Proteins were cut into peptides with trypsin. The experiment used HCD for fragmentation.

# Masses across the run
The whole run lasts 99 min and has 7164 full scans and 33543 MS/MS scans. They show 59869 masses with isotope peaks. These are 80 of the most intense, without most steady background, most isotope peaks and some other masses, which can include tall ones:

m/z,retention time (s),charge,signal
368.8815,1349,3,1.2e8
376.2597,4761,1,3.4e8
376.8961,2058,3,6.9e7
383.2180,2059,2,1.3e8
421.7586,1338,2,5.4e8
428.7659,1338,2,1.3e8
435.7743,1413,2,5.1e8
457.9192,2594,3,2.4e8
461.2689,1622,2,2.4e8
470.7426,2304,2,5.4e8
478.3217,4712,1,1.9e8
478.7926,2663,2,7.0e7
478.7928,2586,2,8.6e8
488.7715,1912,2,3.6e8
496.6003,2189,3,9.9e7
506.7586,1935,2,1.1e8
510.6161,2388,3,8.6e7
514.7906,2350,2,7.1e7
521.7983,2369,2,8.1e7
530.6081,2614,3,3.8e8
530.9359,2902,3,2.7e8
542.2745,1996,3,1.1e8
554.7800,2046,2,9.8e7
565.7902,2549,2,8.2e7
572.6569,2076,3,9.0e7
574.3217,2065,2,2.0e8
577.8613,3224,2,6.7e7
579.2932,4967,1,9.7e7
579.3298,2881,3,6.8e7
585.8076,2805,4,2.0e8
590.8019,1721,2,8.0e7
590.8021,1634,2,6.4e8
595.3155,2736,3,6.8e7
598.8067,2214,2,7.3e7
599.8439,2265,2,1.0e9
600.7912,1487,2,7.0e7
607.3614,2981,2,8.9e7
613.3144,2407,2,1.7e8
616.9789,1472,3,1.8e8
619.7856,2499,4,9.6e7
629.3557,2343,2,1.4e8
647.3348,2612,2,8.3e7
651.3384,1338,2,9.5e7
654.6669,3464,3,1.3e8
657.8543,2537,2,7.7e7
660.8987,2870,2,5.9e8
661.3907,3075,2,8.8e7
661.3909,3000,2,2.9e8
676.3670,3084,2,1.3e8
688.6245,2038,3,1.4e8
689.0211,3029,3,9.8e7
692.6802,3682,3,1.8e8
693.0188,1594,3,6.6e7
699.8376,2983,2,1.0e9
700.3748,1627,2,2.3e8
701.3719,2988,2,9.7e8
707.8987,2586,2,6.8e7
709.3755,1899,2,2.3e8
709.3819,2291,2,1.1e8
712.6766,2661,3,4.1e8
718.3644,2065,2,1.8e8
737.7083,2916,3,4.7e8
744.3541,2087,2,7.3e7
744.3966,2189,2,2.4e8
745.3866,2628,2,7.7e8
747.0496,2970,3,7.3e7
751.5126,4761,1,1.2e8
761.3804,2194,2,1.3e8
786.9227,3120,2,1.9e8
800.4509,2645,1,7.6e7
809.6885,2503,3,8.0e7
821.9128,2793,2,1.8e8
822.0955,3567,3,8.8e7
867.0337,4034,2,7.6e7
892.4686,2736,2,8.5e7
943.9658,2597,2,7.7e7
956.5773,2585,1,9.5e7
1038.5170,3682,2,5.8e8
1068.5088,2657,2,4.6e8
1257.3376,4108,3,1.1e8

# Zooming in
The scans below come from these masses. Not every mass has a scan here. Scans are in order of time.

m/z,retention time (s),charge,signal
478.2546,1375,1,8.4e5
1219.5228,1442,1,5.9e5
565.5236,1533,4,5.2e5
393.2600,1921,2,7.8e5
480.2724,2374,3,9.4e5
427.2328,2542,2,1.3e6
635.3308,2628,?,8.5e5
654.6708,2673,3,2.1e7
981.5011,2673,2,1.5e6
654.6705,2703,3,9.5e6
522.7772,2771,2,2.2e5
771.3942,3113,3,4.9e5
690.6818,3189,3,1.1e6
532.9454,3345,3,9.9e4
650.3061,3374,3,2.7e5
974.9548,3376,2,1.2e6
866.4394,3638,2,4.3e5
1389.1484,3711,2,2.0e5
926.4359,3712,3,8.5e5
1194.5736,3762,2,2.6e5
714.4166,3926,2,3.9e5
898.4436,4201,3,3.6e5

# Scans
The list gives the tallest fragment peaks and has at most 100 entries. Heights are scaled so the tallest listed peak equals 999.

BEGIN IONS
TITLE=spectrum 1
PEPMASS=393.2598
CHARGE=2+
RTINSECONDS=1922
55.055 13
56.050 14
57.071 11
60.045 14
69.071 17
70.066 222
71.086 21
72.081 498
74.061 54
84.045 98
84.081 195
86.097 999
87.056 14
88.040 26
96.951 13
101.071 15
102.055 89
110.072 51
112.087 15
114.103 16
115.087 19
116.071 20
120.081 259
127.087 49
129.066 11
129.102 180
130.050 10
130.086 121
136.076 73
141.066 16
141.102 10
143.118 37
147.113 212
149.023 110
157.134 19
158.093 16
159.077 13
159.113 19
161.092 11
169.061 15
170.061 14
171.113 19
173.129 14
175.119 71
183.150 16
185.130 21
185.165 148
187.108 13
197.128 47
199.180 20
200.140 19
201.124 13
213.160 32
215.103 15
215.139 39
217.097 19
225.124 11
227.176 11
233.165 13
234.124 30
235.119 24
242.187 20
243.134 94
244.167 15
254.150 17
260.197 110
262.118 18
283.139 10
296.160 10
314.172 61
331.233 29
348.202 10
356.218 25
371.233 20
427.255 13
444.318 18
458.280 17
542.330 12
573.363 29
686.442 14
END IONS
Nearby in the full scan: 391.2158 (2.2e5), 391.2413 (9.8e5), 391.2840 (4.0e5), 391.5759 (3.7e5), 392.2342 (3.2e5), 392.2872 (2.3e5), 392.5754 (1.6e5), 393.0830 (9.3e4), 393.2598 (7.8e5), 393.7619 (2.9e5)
Hits:
- VLELALK (confidence 90%)
Peak labels: y(1) at 147.113 | y(2) at 260.197 | y(3) at 331.233 | y(4) at 444.318 | y(5) at 573.363 | y(6) at 686.442 | b(2) at 213.160 | y(1)-H2O at 129.102 | y(1)-NH3 at 130.086 | y(2)-H2O at 242.187 | a(2) at 185.165 | int LA-CO at 157.134 | int LA at 185.130 | int LE-CO at 215.139 | int LE-H2O at 225.124 | int LE at 243.134 | int ELA-H2O at 296.160 | int ELA at 314.172 | int LEL at 356.218 | int LELA at 427.255 | immonium V at 72.081 | immonium E-H2O at 84.045 | immonium K-NH3 at 84.081 | immonium L/I at 86.097 | immonium E at 102.055

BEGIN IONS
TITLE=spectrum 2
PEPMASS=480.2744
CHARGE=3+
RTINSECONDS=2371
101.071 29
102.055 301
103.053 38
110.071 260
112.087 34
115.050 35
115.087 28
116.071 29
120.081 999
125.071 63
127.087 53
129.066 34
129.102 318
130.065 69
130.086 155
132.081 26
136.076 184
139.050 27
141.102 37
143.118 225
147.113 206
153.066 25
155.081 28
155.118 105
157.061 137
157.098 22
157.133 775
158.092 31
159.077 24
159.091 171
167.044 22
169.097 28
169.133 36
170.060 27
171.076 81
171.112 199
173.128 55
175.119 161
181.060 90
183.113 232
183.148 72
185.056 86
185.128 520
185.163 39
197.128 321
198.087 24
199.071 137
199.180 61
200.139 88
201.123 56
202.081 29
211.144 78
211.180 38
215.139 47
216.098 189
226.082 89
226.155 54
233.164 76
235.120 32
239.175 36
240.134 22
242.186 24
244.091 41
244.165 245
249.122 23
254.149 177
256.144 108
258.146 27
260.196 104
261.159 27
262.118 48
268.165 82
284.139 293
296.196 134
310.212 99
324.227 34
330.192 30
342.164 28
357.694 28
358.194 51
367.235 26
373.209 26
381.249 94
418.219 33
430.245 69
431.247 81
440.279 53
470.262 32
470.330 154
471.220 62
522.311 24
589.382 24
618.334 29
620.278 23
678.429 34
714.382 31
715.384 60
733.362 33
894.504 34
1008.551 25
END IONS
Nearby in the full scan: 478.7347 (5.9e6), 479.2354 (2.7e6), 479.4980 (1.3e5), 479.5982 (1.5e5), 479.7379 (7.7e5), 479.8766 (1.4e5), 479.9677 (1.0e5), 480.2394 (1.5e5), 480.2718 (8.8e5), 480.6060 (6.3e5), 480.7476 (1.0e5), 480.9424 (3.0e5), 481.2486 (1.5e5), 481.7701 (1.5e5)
Hits:
- IGLFNSEAHPILK (confidence 99%)
Peak labels: y(1) at 147.113 | y(2) at 260.196 | y(4) at 470.330 | y(6) at 678.429 | y(8) at 894.504 | y(9) at 1008.551 | b(2) at 171.112 | y(1)-H2O at 129.102 | y(1)-NH3 at 130.086 | y(2)-H2O at 242.186 | a(2) at 143.118 | int PIL at 324.227 | immonium E at 102.055 | immonium H at 110.071 | immonium F at 120.081

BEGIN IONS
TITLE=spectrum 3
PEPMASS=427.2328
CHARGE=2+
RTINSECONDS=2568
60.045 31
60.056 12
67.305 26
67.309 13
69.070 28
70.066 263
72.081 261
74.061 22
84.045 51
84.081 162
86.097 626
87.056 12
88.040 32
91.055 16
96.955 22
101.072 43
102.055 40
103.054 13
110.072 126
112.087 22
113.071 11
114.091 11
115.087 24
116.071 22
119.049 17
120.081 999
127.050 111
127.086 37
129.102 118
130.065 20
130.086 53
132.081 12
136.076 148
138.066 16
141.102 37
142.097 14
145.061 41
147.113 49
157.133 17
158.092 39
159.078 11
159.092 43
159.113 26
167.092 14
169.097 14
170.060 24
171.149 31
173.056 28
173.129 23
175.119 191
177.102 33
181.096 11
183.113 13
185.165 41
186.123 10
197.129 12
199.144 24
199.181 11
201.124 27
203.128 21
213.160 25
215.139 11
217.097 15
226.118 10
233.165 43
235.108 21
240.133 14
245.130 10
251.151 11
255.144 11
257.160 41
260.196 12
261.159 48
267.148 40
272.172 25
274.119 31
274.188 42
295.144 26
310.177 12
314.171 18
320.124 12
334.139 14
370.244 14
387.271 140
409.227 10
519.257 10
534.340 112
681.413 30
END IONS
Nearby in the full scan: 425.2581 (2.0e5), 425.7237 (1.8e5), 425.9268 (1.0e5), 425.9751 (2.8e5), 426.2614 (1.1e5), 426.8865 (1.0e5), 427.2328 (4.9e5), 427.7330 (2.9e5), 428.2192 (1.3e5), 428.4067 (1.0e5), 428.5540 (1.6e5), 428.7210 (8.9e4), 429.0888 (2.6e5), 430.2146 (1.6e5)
Hits:
- GDFFLVR (confidence 95%)
Peak labels: y(1) at 175.119 | y(2) at 274.188 | y(3) at 387.271 | y(4) at 534.340 | y(5) at 681.413 | b(2) at 173.056 | b(3) at 320.124 | y(1)-NH3 at 158.092 | y(2)-NH3 at 257.160 | y(3)-NH3 at 370.244 | a(2) at 145.061 | int LV-CO at 185.165 | int LV at 213.160 | int FL-CO at 233.165 | int FL at 261.159 | int FF-CO at 267.148 | int FF at 295.144 | immonium V at 72.081 | immonium L/I at 86.097 | immonium D at 88.040 | immonium R-NH3 at 112.087 | immonium F at 120.081

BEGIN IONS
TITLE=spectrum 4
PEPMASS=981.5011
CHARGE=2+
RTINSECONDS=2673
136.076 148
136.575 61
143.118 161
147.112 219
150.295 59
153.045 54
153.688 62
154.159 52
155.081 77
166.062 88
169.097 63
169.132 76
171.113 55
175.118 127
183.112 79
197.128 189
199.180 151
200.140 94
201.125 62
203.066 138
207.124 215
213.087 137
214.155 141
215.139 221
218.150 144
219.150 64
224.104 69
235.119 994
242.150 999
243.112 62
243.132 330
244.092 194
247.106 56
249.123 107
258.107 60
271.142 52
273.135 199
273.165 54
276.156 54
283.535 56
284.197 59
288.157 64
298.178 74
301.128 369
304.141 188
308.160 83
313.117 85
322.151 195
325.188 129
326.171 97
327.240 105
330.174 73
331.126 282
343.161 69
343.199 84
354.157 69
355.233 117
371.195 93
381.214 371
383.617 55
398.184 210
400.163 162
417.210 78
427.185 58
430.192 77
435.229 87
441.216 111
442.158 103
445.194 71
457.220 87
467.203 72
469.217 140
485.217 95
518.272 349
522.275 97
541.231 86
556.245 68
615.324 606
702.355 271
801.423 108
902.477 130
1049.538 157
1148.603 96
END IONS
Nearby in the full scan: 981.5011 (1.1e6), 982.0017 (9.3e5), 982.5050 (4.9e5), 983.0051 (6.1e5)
Hits:
- AGILESDQVFTVSPHYAK (confidence 99%)
Peak labels: y(1) at 147.112 | y(2) at 218.150 | y(3) at 381.214 | y(4) at 518.272 | y(5) at 615.324 | y(6) at 702.355 | y(7) at 801.423 | y(8) at 902.477 | y(9) at 1049.538 | y(10) at 1148.603 | b(3) at 242.150 | b(4) at 355.233 | y(2)-H2O at 200.140 | y(2)-NH3 at 201.125 | a(3) at 214.155 | a(4) at 327.240 | int GIL at 284.197 | int TVS at 288.157 | int SPH-H2O at 304.141 | int SPH at 322.151 | int SDQ at 331.126 | int DQV at 343.161 | int PHY at 398.184 | int SDQV at 430.192 | int LESD at 445.194 | int PHYA at 469.217 | int SPHY at 485.217 | immonium Y at 136.076

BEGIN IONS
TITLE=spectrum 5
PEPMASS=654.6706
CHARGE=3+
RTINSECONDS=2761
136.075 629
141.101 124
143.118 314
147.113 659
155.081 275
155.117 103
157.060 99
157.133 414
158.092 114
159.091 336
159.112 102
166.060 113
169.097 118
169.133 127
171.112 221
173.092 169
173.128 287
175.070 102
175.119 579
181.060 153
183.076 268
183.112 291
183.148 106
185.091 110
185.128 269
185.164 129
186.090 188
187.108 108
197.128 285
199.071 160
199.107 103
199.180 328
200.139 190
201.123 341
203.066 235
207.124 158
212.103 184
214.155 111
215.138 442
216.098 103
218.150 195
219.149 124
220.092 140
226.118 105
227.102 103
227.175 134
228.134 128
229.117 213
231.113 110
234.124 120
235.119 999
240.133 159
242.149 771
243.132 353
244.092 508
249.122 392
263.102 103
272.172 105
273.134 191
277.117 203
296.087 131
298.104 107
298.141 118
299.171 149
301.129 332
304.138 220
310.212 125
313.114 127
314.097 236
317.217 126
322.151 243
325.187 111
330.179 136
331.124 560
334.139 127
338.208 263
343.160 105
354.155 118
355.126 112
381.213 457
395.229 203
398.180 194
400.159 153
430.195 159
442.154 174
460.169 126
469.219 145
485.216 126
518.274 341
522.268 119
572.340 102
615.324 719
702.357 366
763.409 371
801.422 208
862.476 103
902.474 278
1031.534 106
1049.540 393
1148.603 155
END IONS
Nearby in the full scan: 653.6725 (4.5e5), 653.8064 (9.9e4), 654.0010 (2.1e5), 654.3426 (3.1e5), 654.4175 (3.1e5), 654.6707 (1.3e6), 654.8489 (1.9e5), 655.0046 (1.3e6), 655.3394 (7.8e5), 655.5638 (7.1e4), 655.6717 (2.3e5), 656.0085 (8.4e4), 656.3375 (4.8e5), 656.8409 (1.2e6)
The same neutral mass as scan 4, in a different charge state. Shared peaks include that scan's y(3), y(4), y(5), y(6), y(7), y(8), y(9) and y(10).
Hits:
- AGILESDQVFTVSPHYAK (confidence 99%)
Peak labels: y(1) at 147.113 | y(2) at 218.150 | y(3) at 381.213 | y(4) at 518.274 | y(5) at 615.324 | y(6) at 702.357 | y(7) at 801.422 | y(8) at 902.474 | y(9) at 1049.540 | y(10) at 1148.603 | b(3) at 242.149 | y(2)-H2O at 200.139 | y(2)-NH3 at 201.123 | y(9)-H2O at 1031.534 | a(3) at 214.155 | int SPH-H2O at 304.138 | int SDQ-H2O at 313.114 | int SPH at 322.151 | int SDQ at 331.124 | int DQV at 343.160 | int PHY at 398.180 | int SDQV at 430.195 | int ESDQ at 460.169 | int PHYA at 469.219 | int SPHY at 485.216 | immonium Y at 136.075

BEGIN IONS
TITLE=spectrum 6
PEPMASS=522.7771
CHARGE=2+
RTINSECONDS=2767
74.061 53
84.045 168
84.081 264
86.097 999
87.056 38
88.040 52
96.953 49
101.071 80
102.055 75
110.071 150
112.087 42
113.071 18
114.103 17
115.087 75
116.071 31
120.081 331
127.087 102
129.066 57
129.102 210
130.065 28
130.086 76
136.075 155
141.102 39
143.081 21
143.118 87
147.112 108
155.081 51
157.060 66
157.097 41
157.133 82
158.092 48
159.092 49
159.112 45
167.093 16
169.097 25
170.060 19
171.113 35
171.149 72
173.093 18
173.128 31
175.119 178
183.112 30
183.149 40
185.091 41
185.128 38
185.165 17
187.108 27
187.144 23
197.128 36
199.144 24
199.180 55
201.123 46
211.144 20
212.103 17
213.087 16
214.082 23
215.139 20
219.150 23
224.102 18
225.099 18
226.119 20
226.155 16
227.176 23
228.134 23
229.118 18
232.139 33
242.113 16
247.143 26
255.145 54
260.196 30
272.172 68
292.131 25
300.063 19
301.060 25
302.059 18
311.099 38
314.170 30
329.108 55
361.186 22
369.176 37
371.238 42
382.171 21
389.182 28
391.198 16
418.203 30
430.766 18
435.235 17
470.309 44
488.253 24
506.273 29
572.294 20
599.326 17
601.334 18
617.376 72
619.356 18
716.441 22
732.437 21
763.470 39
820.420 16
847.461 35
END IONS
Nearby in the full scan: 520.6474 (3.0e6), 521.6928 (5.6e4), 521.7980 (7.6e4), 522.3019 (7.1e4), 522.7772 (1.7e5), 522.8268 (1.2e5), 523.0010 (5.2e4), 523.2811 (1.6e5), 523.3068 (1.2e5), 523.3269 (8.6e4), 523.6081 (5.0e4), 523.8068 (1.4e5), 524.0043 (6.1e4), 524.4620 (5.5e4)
Hits:
- [+27.9949]-QGDVFVVPR (confidence 90%)
Peak labels: y(1) at 175.119 | y(2) at 272.172 | y(3) at 371.238 | y(4) at 470.309 | y(5) at 617.376 | y(6) at 716.441 | b(1) at 157.060 | b(2) at 214.082 | b(3) at 329.108 | y(1)-NH3 at 158.092 | y(2)-NH3 at 255.145 | b(3)-H2O at 311.099 | a(1) at 129.066 | immonium Q-NH3 at 84.045 | immonium D at 88.040 | immonium Q at 101.071 | immonium R-NH3 at 112.087 | immonium F at 120.081

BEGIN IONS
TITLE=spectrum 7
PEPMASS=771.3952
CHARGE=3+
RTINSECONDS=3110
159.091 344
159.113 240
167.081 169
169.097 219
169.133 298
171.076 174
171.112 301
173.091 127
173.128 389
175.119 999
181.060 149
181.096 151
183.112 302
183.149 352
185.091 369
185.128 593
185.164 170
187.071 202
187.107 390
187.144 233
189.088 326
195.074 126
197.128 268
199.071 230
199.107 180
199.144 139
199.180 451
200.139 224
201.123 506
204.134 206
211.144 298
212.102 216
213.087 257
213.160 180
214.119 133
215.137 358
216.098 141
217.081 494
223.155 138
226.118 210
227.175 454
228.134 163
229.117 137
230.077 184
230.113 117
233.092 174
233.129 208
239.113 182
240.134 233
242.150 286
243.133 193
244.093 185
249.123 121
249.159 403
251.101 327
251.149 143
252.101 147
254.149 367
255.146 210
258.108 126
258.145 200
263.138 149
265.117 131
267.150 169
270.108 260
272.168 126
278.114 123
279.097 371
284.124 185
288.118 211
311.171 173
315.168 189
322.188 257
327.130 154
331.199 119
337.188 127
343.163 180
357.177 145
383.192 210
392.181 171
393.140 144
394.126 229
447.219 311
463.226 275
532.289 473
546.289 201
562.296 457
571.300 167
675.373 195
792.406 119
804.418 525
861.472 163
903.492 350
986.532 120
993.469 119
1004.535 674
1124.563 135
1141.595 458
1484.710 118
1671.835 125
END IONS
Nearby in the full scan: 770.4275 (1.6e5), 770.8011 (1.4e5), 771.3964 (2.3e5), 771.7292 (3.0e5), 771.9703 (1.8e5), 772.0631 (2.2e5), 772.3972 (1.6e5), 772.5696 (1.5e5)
Hits:
- ALSEAGLSVDDIHTVEIVGSGSR (confidence 99%)
Peak labels: y(1) at 175.119 | y(5) at 463.226 | y(6) at 562.296 | y(7) at 675.373 | y(8) at 804.418 | y(9) at 903.492 | y(10) at 1004.535 | y(11) at 1141.595 | y(11)++ at 571.300 | y(15)++ at 792.406 | b(2) at 185.128 | y(10)-H2O at 986.532 | y(11)-NH3 at 1124.563 | b(3)-H2O at 254.149 | b(4)-H2O at 383.192 | int GLS-H2O at 240.134 | int AGL at 242.150 | int EAG at 258.108 | int GLS at 258.145 | int SEA-H2O at 270.108 | int SEA at 288.118

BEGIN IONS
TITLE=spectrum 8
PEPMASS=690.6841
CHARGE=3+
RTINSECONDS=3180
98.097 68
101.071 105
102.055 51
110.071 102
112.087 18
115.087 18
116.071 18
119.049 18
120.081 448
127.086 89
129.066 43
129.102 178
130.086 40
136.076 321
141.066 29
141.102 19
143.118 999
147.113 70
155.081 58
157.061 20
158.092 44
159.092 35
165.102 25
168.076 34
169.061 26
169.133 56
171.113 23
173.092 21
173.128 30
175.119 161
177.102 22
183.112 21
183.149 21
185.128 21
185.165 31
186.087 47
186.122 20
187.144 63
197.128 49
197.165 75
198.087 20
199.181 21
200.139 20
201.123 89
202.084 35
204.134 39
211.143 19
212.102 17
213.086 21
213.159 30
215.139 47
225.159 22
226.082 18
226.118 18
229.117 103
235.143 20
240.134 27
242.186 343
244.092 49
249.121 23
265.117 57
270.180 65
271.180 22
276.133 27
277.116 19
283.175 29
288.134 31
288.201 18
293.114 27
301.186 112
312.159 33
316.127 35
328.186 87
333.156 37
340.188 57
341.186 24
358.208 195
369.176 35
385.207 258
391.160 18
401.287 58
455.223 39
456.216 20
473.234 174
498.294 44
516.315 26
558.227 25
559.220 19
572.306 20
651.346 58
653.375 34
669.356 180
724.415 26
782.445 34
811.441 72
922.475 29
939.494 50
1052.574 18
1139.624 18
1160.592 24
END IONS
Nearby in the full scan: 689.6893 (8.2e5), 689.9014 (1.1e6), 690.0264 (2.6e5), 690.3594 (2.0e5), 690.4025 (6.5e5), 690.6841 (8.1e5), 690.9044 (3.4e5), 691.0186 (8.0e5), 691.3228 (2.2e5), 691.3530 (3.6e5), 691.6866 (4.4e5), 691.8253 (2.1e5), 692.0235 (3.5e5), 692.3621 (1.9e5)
Hits:
- QGFQDIGANSLQSAHDLLR (confidence 99%)
Peak labels: y(1) at 175.119 | y(2) at 288.201 | y(3) at 401.287 | y(4) at 516.315 | y(5) at 653.375 | y(6) at 724.415 | y(7) at 811.441 | y(8) at 939.494 | y(9) at 1052.574 | y(10) at 1139.624 | b(2) at 186.087 | b(3) at 333.156 | y(2)-NH3 at 271.180 | y(4)-H2O at 498.294 | y(8)-NH3 at 922.475 | b(2)-H2O at 168.076 | b(2)-NH3 at 169.061 | b(3)-NH3 at 316.127 | b(5)-H2O at 558.227 | b(5)-NH3 at 559.220 | a(1) at 101.071 | a(2) at 158.092 | int FQD at 391.160 | immonium H at 110.071 | immonium R-NH3 at 112.087 | immonium F at 120.081

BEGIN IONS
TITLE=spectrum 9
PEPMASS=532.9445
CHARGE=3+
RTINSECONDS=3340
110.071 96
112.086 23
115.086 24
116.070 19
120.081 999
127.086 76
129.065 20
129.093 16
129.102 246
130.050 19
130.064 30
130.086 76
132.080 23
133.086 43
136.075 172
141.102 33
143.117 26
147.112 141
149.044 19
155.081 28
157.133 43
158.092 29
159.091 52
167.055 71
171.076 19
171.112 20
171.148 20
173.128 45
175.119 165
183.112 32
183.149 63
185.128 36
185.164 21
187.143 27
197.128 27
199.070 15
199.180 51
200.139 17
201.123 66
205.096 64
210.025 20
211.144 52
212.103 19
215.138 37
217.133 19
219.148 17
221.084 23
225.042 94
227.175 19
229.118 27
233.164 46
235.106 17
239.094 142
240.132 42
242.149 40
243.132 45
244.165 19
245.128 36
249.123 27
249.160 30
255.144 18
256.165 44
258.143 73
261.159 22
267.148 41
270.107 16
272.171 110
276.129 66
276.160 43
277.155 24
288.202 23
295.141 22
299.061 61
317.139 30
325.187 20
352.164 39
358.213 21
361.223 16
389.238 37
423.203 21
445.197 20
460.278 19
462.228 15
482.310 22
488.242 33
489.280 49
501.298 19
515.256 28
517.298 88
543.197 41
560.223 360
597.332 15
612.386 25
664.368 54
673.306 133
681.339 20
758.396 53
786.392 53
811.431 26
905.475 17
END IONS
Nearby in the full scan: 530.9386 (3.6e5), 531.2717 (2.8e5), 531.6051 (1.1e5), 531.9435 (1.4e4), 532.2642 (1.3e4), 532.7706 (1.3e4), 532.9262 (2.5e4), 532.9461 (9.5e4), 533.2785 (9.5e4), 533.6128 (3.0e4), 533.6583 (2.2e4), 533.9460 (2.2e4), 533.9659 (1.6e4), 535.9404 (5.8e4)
Hits:
- RC[+57.0215]QDLLFFGALEK (confidence 99%)
Peak labels: y(1) at 147.112 | y(2) at 276.160 | y(3) at 389.238 | y(4) at 460.278 | y(5) at 517.298 | y(6) at 664.368 | y(7) at 811.431 | b(2) at 317.139 | b(3) at 445.197 | b(4) at 560.223 | b(5) at 673.306 | b(6) at 786.392 | y(1)-H2O at 129.102 | y(1)-NH3 at 130.086 | y(2)-H2O at 258.143 | b(4)-NH3 at 543.197 | a(6) at 758.396 | int GAL at 242.149 | int FFG at 352.164 | int FFGA at 423.203 | immonium R-NH3 at 112.086 | immonium F at 120.081

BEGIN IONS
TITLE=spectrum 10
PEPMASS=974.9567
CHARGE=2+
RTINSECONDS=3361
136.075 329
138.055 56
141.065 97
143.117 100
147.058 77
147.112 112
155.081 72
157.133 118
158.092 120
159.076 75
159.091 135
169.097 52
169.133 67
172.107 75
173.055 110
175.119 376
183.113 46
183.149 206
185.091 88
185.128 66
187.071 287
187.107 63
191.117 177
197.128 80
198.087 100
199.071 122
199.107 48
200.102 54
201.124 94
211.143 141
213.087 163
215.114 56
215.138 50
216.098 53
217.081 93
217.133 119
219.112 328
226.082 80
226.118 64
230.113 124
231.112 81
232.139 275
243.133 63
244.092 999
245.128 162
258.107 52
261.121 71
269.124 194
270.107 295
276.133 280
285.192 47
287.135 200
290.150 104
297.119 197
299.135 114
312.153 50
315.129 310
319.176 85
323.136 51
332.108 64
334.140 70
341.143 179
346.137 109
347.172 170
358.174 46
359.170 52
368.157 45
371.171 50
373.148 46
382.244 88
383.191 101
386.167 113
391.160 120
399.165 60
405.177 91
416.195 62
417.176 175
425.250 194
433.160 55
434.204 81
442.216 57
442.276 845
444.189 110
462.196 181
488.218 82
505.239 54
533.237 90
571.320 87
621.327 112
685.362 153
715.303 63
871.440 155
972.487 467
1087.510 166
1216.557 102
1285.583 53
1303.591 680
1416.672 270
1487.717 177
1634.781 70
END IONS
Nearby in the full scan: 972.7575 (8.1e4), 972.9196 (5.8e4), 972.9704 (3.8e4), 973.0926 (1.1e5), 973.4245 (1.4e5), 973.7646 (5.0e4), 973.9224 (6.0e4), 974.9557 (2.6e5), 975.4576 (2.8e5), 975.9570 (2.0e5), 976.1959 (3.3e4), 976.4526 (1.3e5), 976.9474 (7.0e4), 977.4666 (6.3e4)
Hits:
- ADGAFAISEDTWNEPIGR (confidence 50%)
- ADGAFAISEDTWNEPLGR (confidence 50%)
These differ only by I and L, which have the same mass.
Peak labels (first sequence): y(1) at 175.119 | y(2) at 232.139 | y(4) at 442.276 | y(5) at 571.320 | y(6) at 685.362 | y(7) at 871.440 | y(8) at 972.487 | y(9) at 1087.510 | y(10) at 1216.557 | y(11) at 1303.591 | y(12) at 1416.672 | y(13) at 1487.717 | y(14) at 1634.781 | b(2) at 187.071 | b(3) at 244.092 | b(4) at 315.129 | b(5) at 462.196 | b(6) at 533.237 | y(1)-NH3 at 158.092 | y(2)-NH3 at 215.114 | y(4)-NH3 at 425.250 | y(11)-H2O at 1285.583 | b(3)-H2O at 226.082 | b(4)-H2O at 297.119 | b(5)-H2O at 444.189 | a(2) at 159.076 | a(3) at 216.098 | a(4) at 287.135 | a(5) at 434.204 | a(6) at 505.239 | int AI-CO at 157.133 | int DG at 173.055 | int IS-H2O at 183.113 | int PI-CO at 183.149 | int AI at 185.128 | int AF-CO at 191.117 | int SE-H2O at 199.071 | int IS at 201.124 | int PI at 211.143 | int SE at 217.081 | int AF at 219.112 | int GAF at 276.133 | int AFA at 290.150 | int NEP-H2O at 323.136 | int SED at 332.108 | int NEP at 341.143 | int GAFA at 347.172 | int DGAF at 391.160 | immonium W at 159.091

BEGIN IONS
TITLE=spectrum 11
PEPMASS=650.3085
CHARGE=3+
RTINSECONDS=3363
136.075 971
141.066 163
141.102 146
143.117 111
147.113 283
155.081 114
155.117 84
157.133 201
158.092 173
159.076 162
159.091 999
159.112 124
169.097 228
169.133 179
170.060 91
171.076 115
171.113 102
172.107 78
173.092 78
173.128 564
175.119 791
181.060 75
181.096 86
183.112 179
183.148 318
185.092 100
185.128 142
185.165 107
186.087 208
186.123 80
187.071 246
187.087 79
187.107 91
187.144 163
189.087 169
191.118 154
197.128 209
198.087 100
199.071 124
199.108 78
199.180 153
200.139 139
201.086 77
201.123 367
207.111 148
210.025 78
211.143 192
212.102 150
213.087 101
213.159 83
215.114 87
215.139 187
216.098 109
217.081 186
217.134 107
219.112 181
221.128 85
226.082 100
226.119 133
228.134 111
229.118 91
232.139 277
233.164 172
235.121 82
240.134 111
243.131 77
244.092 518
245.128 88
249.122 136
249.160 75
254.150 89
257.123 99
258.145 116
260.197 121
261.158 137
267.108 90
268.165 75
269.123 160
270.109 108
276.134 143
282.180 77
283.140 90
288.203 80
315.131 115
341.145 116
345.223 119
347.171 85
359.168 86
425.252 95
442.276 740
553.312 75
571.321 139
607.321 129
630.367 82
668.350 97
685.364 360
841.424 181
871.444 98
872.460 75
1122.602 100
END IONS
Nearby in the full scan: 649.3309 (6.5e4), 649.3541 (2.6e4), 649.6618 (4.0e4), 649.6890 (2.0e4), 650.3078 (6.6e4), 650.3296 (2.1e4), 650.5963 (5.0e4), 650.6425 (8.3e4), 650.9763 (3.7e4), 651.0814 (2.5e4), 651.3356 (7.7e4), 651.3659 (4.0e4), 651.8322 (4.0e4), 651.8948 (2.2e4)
Hits:
- ADGAFAISEDTWNEPIGR (confidence 50%)
- ADGAFAISEDTWNEPLGR (confidence 50%)
These differ only by I and L, which have the same mass.
Peak labels (first sequence): y(1) at 175.119 | y(2) at 232.139 | y(3) at 345.223 | y(4) at 442.276 | y(5) at 571.321 | y(6) at 685.364 | y(7) at 871.444 | b(2) at 187.071 | b(3) at 244.092 | b(4) at 315.131 | y(1)-NH3 at 158.092 | y(2)-NH3 at 215.114 | y(4)-NH3 at 425.252 | y(5)-H2O at 553.312 | b(3)-H2O at 226.082 | a(2) at 159.076 | a(3) at 216.098 | int PIG at 268.165 | int GAF at 276.134 | int NEP at 341.145 | int GAFA at 347.171 | immonium W at 159.091

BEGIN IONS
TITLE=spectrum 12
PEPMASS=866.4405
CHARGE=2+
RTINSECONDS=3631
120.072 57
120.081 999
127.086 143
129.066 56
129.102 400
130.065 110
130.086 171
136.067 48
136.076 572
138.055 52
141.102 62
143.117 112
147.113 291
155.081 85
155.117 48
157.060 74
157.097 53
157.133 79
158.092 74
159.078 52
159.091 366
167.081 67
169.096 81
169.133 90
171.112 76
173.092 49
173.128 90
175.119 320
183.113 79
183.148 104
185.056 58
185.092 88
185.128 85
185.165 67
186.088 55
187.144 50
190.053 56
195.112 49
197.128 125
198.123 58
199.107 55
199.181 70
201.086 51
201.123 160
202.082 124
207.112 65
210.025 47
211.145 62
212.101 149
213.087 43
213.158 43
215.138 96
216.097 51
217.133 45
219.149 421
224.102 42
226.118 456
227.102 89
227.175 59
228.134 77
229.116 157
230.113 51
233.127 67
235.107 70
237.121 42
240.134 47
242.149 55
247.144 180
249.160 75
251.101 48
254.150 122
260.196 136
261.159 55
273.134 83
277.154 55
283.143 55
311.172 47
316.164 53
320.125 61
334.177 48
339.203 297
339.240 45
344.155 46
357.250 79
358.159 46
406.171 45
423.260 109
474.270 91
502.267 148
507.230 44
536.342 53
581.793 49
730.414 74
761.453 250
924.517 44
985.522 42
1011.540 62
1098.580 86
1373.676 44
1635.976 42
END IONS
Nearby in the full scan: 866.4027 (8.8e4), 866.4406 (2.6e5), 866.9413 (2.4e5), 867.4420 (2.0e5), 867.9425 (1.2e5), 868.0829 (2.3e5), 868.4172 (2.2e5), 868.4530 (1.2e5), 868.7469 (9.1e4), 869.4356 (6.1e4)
Hits:
- VFSNWSSYPQLYIK (confidence 99%)
Peak labels: y(1) at 147.113 | y(2) at 260.196 | y(3) at 423.260 | y(4) at 536.342 | y(6) at 761.453 | y(7) at 924.517 | y(8) at 1011.540 | y(9) at 1098.580 | b(2) at 247.144 | b(3) at 334.177 | y(1)-H2O at 129.102 | y(1)-NH3 at 130.086 | b(3)-H2O at 316.164 | a(2) at 219.149 | int PQL at 339.203 | int YPQL at 502.267 | immonium F at 120.081 | immonium Y at 136.076 | immonium W at 159.091

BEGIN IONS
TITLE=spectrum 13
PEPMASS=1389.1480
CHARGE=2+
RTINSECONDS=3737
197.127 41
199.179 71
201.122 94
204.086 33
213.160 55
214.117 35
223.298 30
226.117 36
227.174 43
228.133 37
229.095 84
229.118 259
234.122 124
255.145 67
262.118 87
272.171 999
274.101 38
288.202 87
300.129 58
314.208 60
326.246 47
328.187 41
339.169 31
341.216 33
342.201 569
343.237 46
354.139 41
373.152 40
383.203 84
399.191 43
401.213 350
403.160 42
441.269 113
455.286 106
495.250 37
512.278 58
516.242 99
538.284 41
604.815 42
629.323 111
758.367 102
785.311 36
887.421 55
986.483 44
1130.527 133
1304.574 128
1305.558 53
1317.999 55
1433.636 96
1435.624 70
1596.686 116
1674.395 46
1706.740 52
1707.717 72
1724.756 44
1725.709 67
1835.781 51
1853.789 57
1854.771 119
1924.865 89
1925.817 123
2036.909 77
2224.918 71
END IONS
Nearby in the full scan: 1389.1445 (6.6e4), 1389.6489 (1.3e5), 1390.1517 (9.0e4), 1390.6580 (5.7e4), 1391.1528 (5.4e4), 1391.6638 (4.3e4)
Hits:
- IDILVNNAAEQYEC[+71.0371]GSVEEIDEPR (confidence 90%)
Peak labels: y(2) at 272.171 | y(3) at 401.213 | y(4) at 516.242 | y(5) at 629.323 | y(6) at 758.367 | y(7) at 887.421 | y(8) at 986.483 | y(10) at 1130.527 | y(11) at 1304.574 | y(12) at 1433.636 | y(13) at 1596.686 | y(14) at 1724.756 | y(15) at 1853.789 | b(2) at 229.118 | b(3) at 342.201 | b(4) at 455.286 | y(2)-NH3 at 255.145 | y(3)-H2O at 383.203 | y(14)-H2O at 1706.740 | y(14)-NH3 at 1707.717 | y(15)-H2O at 1835.781 | a(2) at 201.122 | a(3) at 314.208 | int IL-CO at 199.179 | int LV at 213.160 | int VN at 214.117 | int IL at 227.174 | int NN at 229.095 | int NNA at 300.129 | int ILV at 326.246 | int DILV at 441.269

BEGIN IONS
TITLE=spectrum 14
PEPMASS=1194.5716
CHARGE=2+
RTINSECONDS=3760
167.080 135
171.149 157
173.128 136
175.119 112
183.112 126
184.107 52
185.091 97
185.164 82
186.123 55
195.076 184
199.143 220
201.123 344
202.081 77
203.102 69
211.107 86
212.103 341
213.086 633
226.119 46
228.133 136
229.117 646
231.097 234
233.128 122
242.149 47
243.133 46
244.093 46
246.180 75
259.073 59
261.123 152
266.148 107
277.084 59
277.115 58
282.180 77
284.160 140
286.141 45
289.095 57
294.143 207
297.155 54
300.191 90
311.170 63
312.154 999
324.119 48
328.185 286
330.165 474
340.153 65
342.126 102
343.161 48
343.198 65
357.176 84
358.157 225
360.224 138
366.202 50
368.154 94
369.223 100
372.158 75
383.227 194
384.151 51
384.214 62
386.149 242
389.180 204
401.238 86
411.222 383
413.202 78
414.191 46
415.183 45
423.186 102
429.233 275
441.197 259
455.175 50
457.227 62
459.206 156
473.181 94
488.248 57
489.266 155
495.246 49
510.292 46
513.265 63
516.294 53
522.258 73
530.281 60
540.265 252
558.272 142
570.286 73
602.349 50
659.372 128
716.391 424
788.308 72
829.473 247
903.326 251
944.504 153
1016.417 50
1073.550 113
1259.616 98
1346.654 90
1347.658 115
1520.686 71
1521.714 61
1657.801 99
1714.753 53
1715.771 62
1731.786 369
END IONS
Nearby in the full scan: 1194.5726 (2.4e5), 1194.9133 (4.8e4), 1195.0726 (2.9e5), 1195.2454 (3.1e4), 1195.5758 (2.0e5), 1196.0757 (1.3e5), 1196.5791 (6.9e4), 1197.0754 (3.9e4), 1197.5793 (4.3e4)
Hits:
- ETVVEVPNC[+71.0371]SWEDIGGLENVK (confidence 90%)
Peak labels: y(2) at 246.180 | y(3) at 360.224 | y(4) at 489.266 | y(5) at 602.349 | y(6) at 659.372 | y(7) at 716.391 | y(8) at 829.473 | y(9) at 944.504 | y(10) at 1073.550 | y(11) at 1259.616 | y(12) at 1346.654 | y(13) at 1520.686 | y(15) at 1731.786 | b(2) at 231.097 | b(3) at 330.165 | b(4) at 429.233 | b(5) at 558.272 | y(3)-NH3 at 343.198 | y(15)-NH3 at 1714.753 | b(2)-H2O at 213.086 | b(3)-H2O at 312.154 | b(4)-H2O at 411.222 | b(5)-H2O at 540.265 | a(2) at 203.102 | a(4) at 401.238 | a(5) at 530.281 | int IGG at 228.133 | int TVV-H2O at 282.180 | int DIG at 286.141 | int TVV at 300.191 | int VPN at 311.170 | int VVE at 328.185 | int ENV at 343.161 | int LEN at 357.176 | int EDI at 358.157 | int PNC[+71.0371] at 386.149 | int EDIG at 415.183 | int PNC[+71.0371]S at 473.181 | y(12) isotope at 1347.658

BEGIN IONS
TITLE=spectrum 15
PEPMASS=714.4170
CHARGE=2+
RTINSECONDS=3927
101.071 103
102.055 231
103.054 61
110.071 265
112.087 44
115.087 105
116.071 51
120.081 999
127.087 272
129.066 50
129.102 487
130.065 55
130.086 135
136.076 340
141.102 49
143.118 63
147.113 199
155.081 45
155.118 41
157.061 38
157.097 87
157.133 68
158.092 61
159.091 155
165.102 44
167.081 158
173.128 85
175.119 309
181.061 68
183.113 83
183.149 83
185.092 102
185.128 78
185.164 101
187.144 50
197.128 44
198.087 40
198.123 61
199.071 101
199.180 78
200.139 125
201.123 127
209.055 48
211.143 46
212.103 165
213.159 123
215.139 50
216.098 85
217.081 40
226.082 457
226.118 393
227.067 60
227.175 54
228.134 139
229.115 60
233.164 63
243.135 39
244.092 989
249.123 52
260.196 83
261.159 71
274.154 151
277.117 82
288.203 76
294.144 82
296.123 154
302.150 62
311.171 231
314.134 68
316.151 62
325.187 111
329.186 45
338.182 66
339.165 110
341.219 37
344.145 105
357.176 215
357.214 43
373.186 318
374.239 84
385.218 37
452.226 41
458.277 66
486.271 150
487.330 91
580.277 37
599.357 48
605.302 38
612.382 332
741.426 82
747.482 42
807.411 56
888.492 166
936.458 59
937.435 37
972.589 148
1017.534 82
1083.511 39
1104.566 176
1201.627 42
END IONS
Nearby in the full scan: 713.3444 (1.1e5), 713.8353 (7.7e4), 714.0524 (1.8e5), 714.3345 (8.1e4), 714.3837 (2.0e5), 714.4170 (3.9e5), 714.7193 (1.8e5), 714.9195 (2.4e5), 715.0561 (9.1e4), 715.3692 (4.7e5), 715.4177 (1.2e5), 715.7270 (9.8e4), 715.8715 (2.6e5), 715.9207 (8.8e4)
Hits:
- ENIVPQFILNLK (confidence 99%)
Peak labels: y(1) at 147.113 | y(2) at 260.196 | y(3) at 374.239 | y(6) at 747.482 | y(8) at 972.589 | b(2) at 244.092 | b(3) at 357.176 | y(1)-H2O at 129.102 | y(1)-NH3 at 130.086 | y(3)-NH3 at 357.214 | b(2)-H2O at 226.082 | b(2)-NH3 at 227.067 | b(3)-H2O at 339.165 | a(1) at 102.055 | a(2) at 216.098 | a(3) at 329.186 | int VPQ at 325.187 | int ILN at 341.219 | int PQF at 373.186 | int PQFI at 486.271 | int PQFIL at 599.357 | immonium Q at 101.071 | immonium F at 120.081

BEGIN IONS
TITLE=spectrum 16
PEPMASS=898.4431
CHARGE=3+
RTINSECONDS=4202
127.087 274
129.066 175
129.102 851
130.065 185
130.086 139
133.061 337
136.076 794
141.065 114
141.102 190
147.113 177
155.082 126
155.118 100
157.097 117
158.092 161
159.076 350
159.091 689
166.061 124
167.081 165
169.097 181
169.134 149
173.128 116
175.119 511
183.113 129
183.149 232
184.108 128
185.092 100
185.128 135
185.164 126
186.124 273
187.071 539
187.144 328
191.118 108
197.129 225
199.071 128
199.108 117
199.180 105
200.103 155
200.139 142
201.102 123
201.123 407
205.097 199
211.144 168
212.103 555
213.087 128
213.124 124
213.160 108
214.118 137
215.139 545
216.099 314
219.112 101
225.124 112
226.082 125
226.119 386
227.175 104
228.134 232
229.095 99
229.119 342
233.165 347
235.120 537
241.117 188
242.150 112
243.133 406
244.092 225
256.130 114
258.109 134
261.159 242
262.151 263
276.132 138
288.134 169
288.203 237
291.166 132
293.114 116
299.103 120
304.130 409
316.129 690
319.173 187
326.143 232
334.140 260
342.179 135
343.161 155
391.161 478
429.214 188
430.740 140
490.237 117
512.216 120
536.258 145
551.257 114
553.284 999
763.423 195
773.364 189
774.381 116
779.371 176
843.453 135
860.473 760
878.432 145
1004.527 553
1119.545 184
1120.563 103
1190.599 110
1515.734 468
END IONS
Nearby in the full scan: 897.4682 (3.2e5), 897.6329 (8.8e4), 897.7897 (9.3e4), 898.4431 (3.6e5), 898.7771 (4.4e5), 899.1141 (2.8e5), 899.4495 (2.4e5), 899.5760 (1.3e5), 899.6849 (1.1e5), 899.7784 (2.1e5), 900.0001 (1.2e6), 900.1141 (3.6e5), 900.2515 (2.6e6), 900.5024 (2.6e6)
Hits:
- DAFGVWEIFLPNNADGSPPIPHGSR (confidence 99%)
Peak labels: y(1) at 175.119 | y(2) at 262.151 | y(3) at 319.173 | y(5) at 553.284 | y(7) at 763.423 | y(8) at 860.473 | y(8)++ at 430.740 | y(10) at 1004.527 | y(11) at 1119.545 | y(12) at 1190.599 | y(15) at 1515.734 | b(2) at 187.071 | b(3) at 334.140 | b(4) at 391.161 | y(1)-NH3 at 158.092 | y(5)-NH3 at 536.258 | y(8)-NH3 at 843.453 | b(3)-H2O at 316.129 | a(2) at 159.076 | int ADG at 244.092 | int AFG at 276.132 | int WEI at 429.214 | immonium W at 159.091

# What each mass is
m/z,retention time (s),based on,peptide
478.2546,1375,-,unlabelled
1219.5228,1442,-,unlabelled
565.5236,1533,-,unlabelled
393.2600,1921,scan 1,VLELALK
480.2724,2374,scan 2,IGLFNSEAHPILK
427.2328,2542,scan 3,GDFFLVR
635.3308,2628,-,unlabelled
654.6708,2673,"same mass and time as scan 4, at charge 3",AGILESDQVFTVSPHYAK
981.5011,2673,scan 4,AGILESDQVFTVSPHYAK
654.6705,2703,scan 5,AGILESDQVFTVSPHYAK
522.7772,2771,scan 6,[+27.9949]-QGDVFVVPR
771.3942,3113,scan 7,ALSEAGLSVDDIHTVEIVGSGSR
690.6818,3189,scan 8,QGFQDIGANSLQSAHDLLR
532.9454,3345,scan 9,RC[+57.0215]QDLLFFGALEK
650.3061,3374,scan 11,ADGAFAISEDTWNEPIGR (I or L uncertain)
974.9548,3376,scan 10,ADGAFAISEDTWNEPIGR (I or L uncertain)
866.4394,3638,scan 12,VFSNWSSYPQLYIK
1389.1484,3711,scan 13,IDILVNNAAEQYEC[+71.0371]GSVEEIDEPR
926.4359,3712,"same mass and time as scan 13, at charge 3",IDILVNNAAEQYEC[+71.0371]GSVEEIDEPR
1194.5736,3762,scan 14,ETVVEVPNC[+71.0371]SWEDIGGLENVK
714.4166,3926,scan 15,ENIVPQFILNLK
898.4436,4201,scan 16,DAFGVWEIFLPNNADGSPPIPHGSR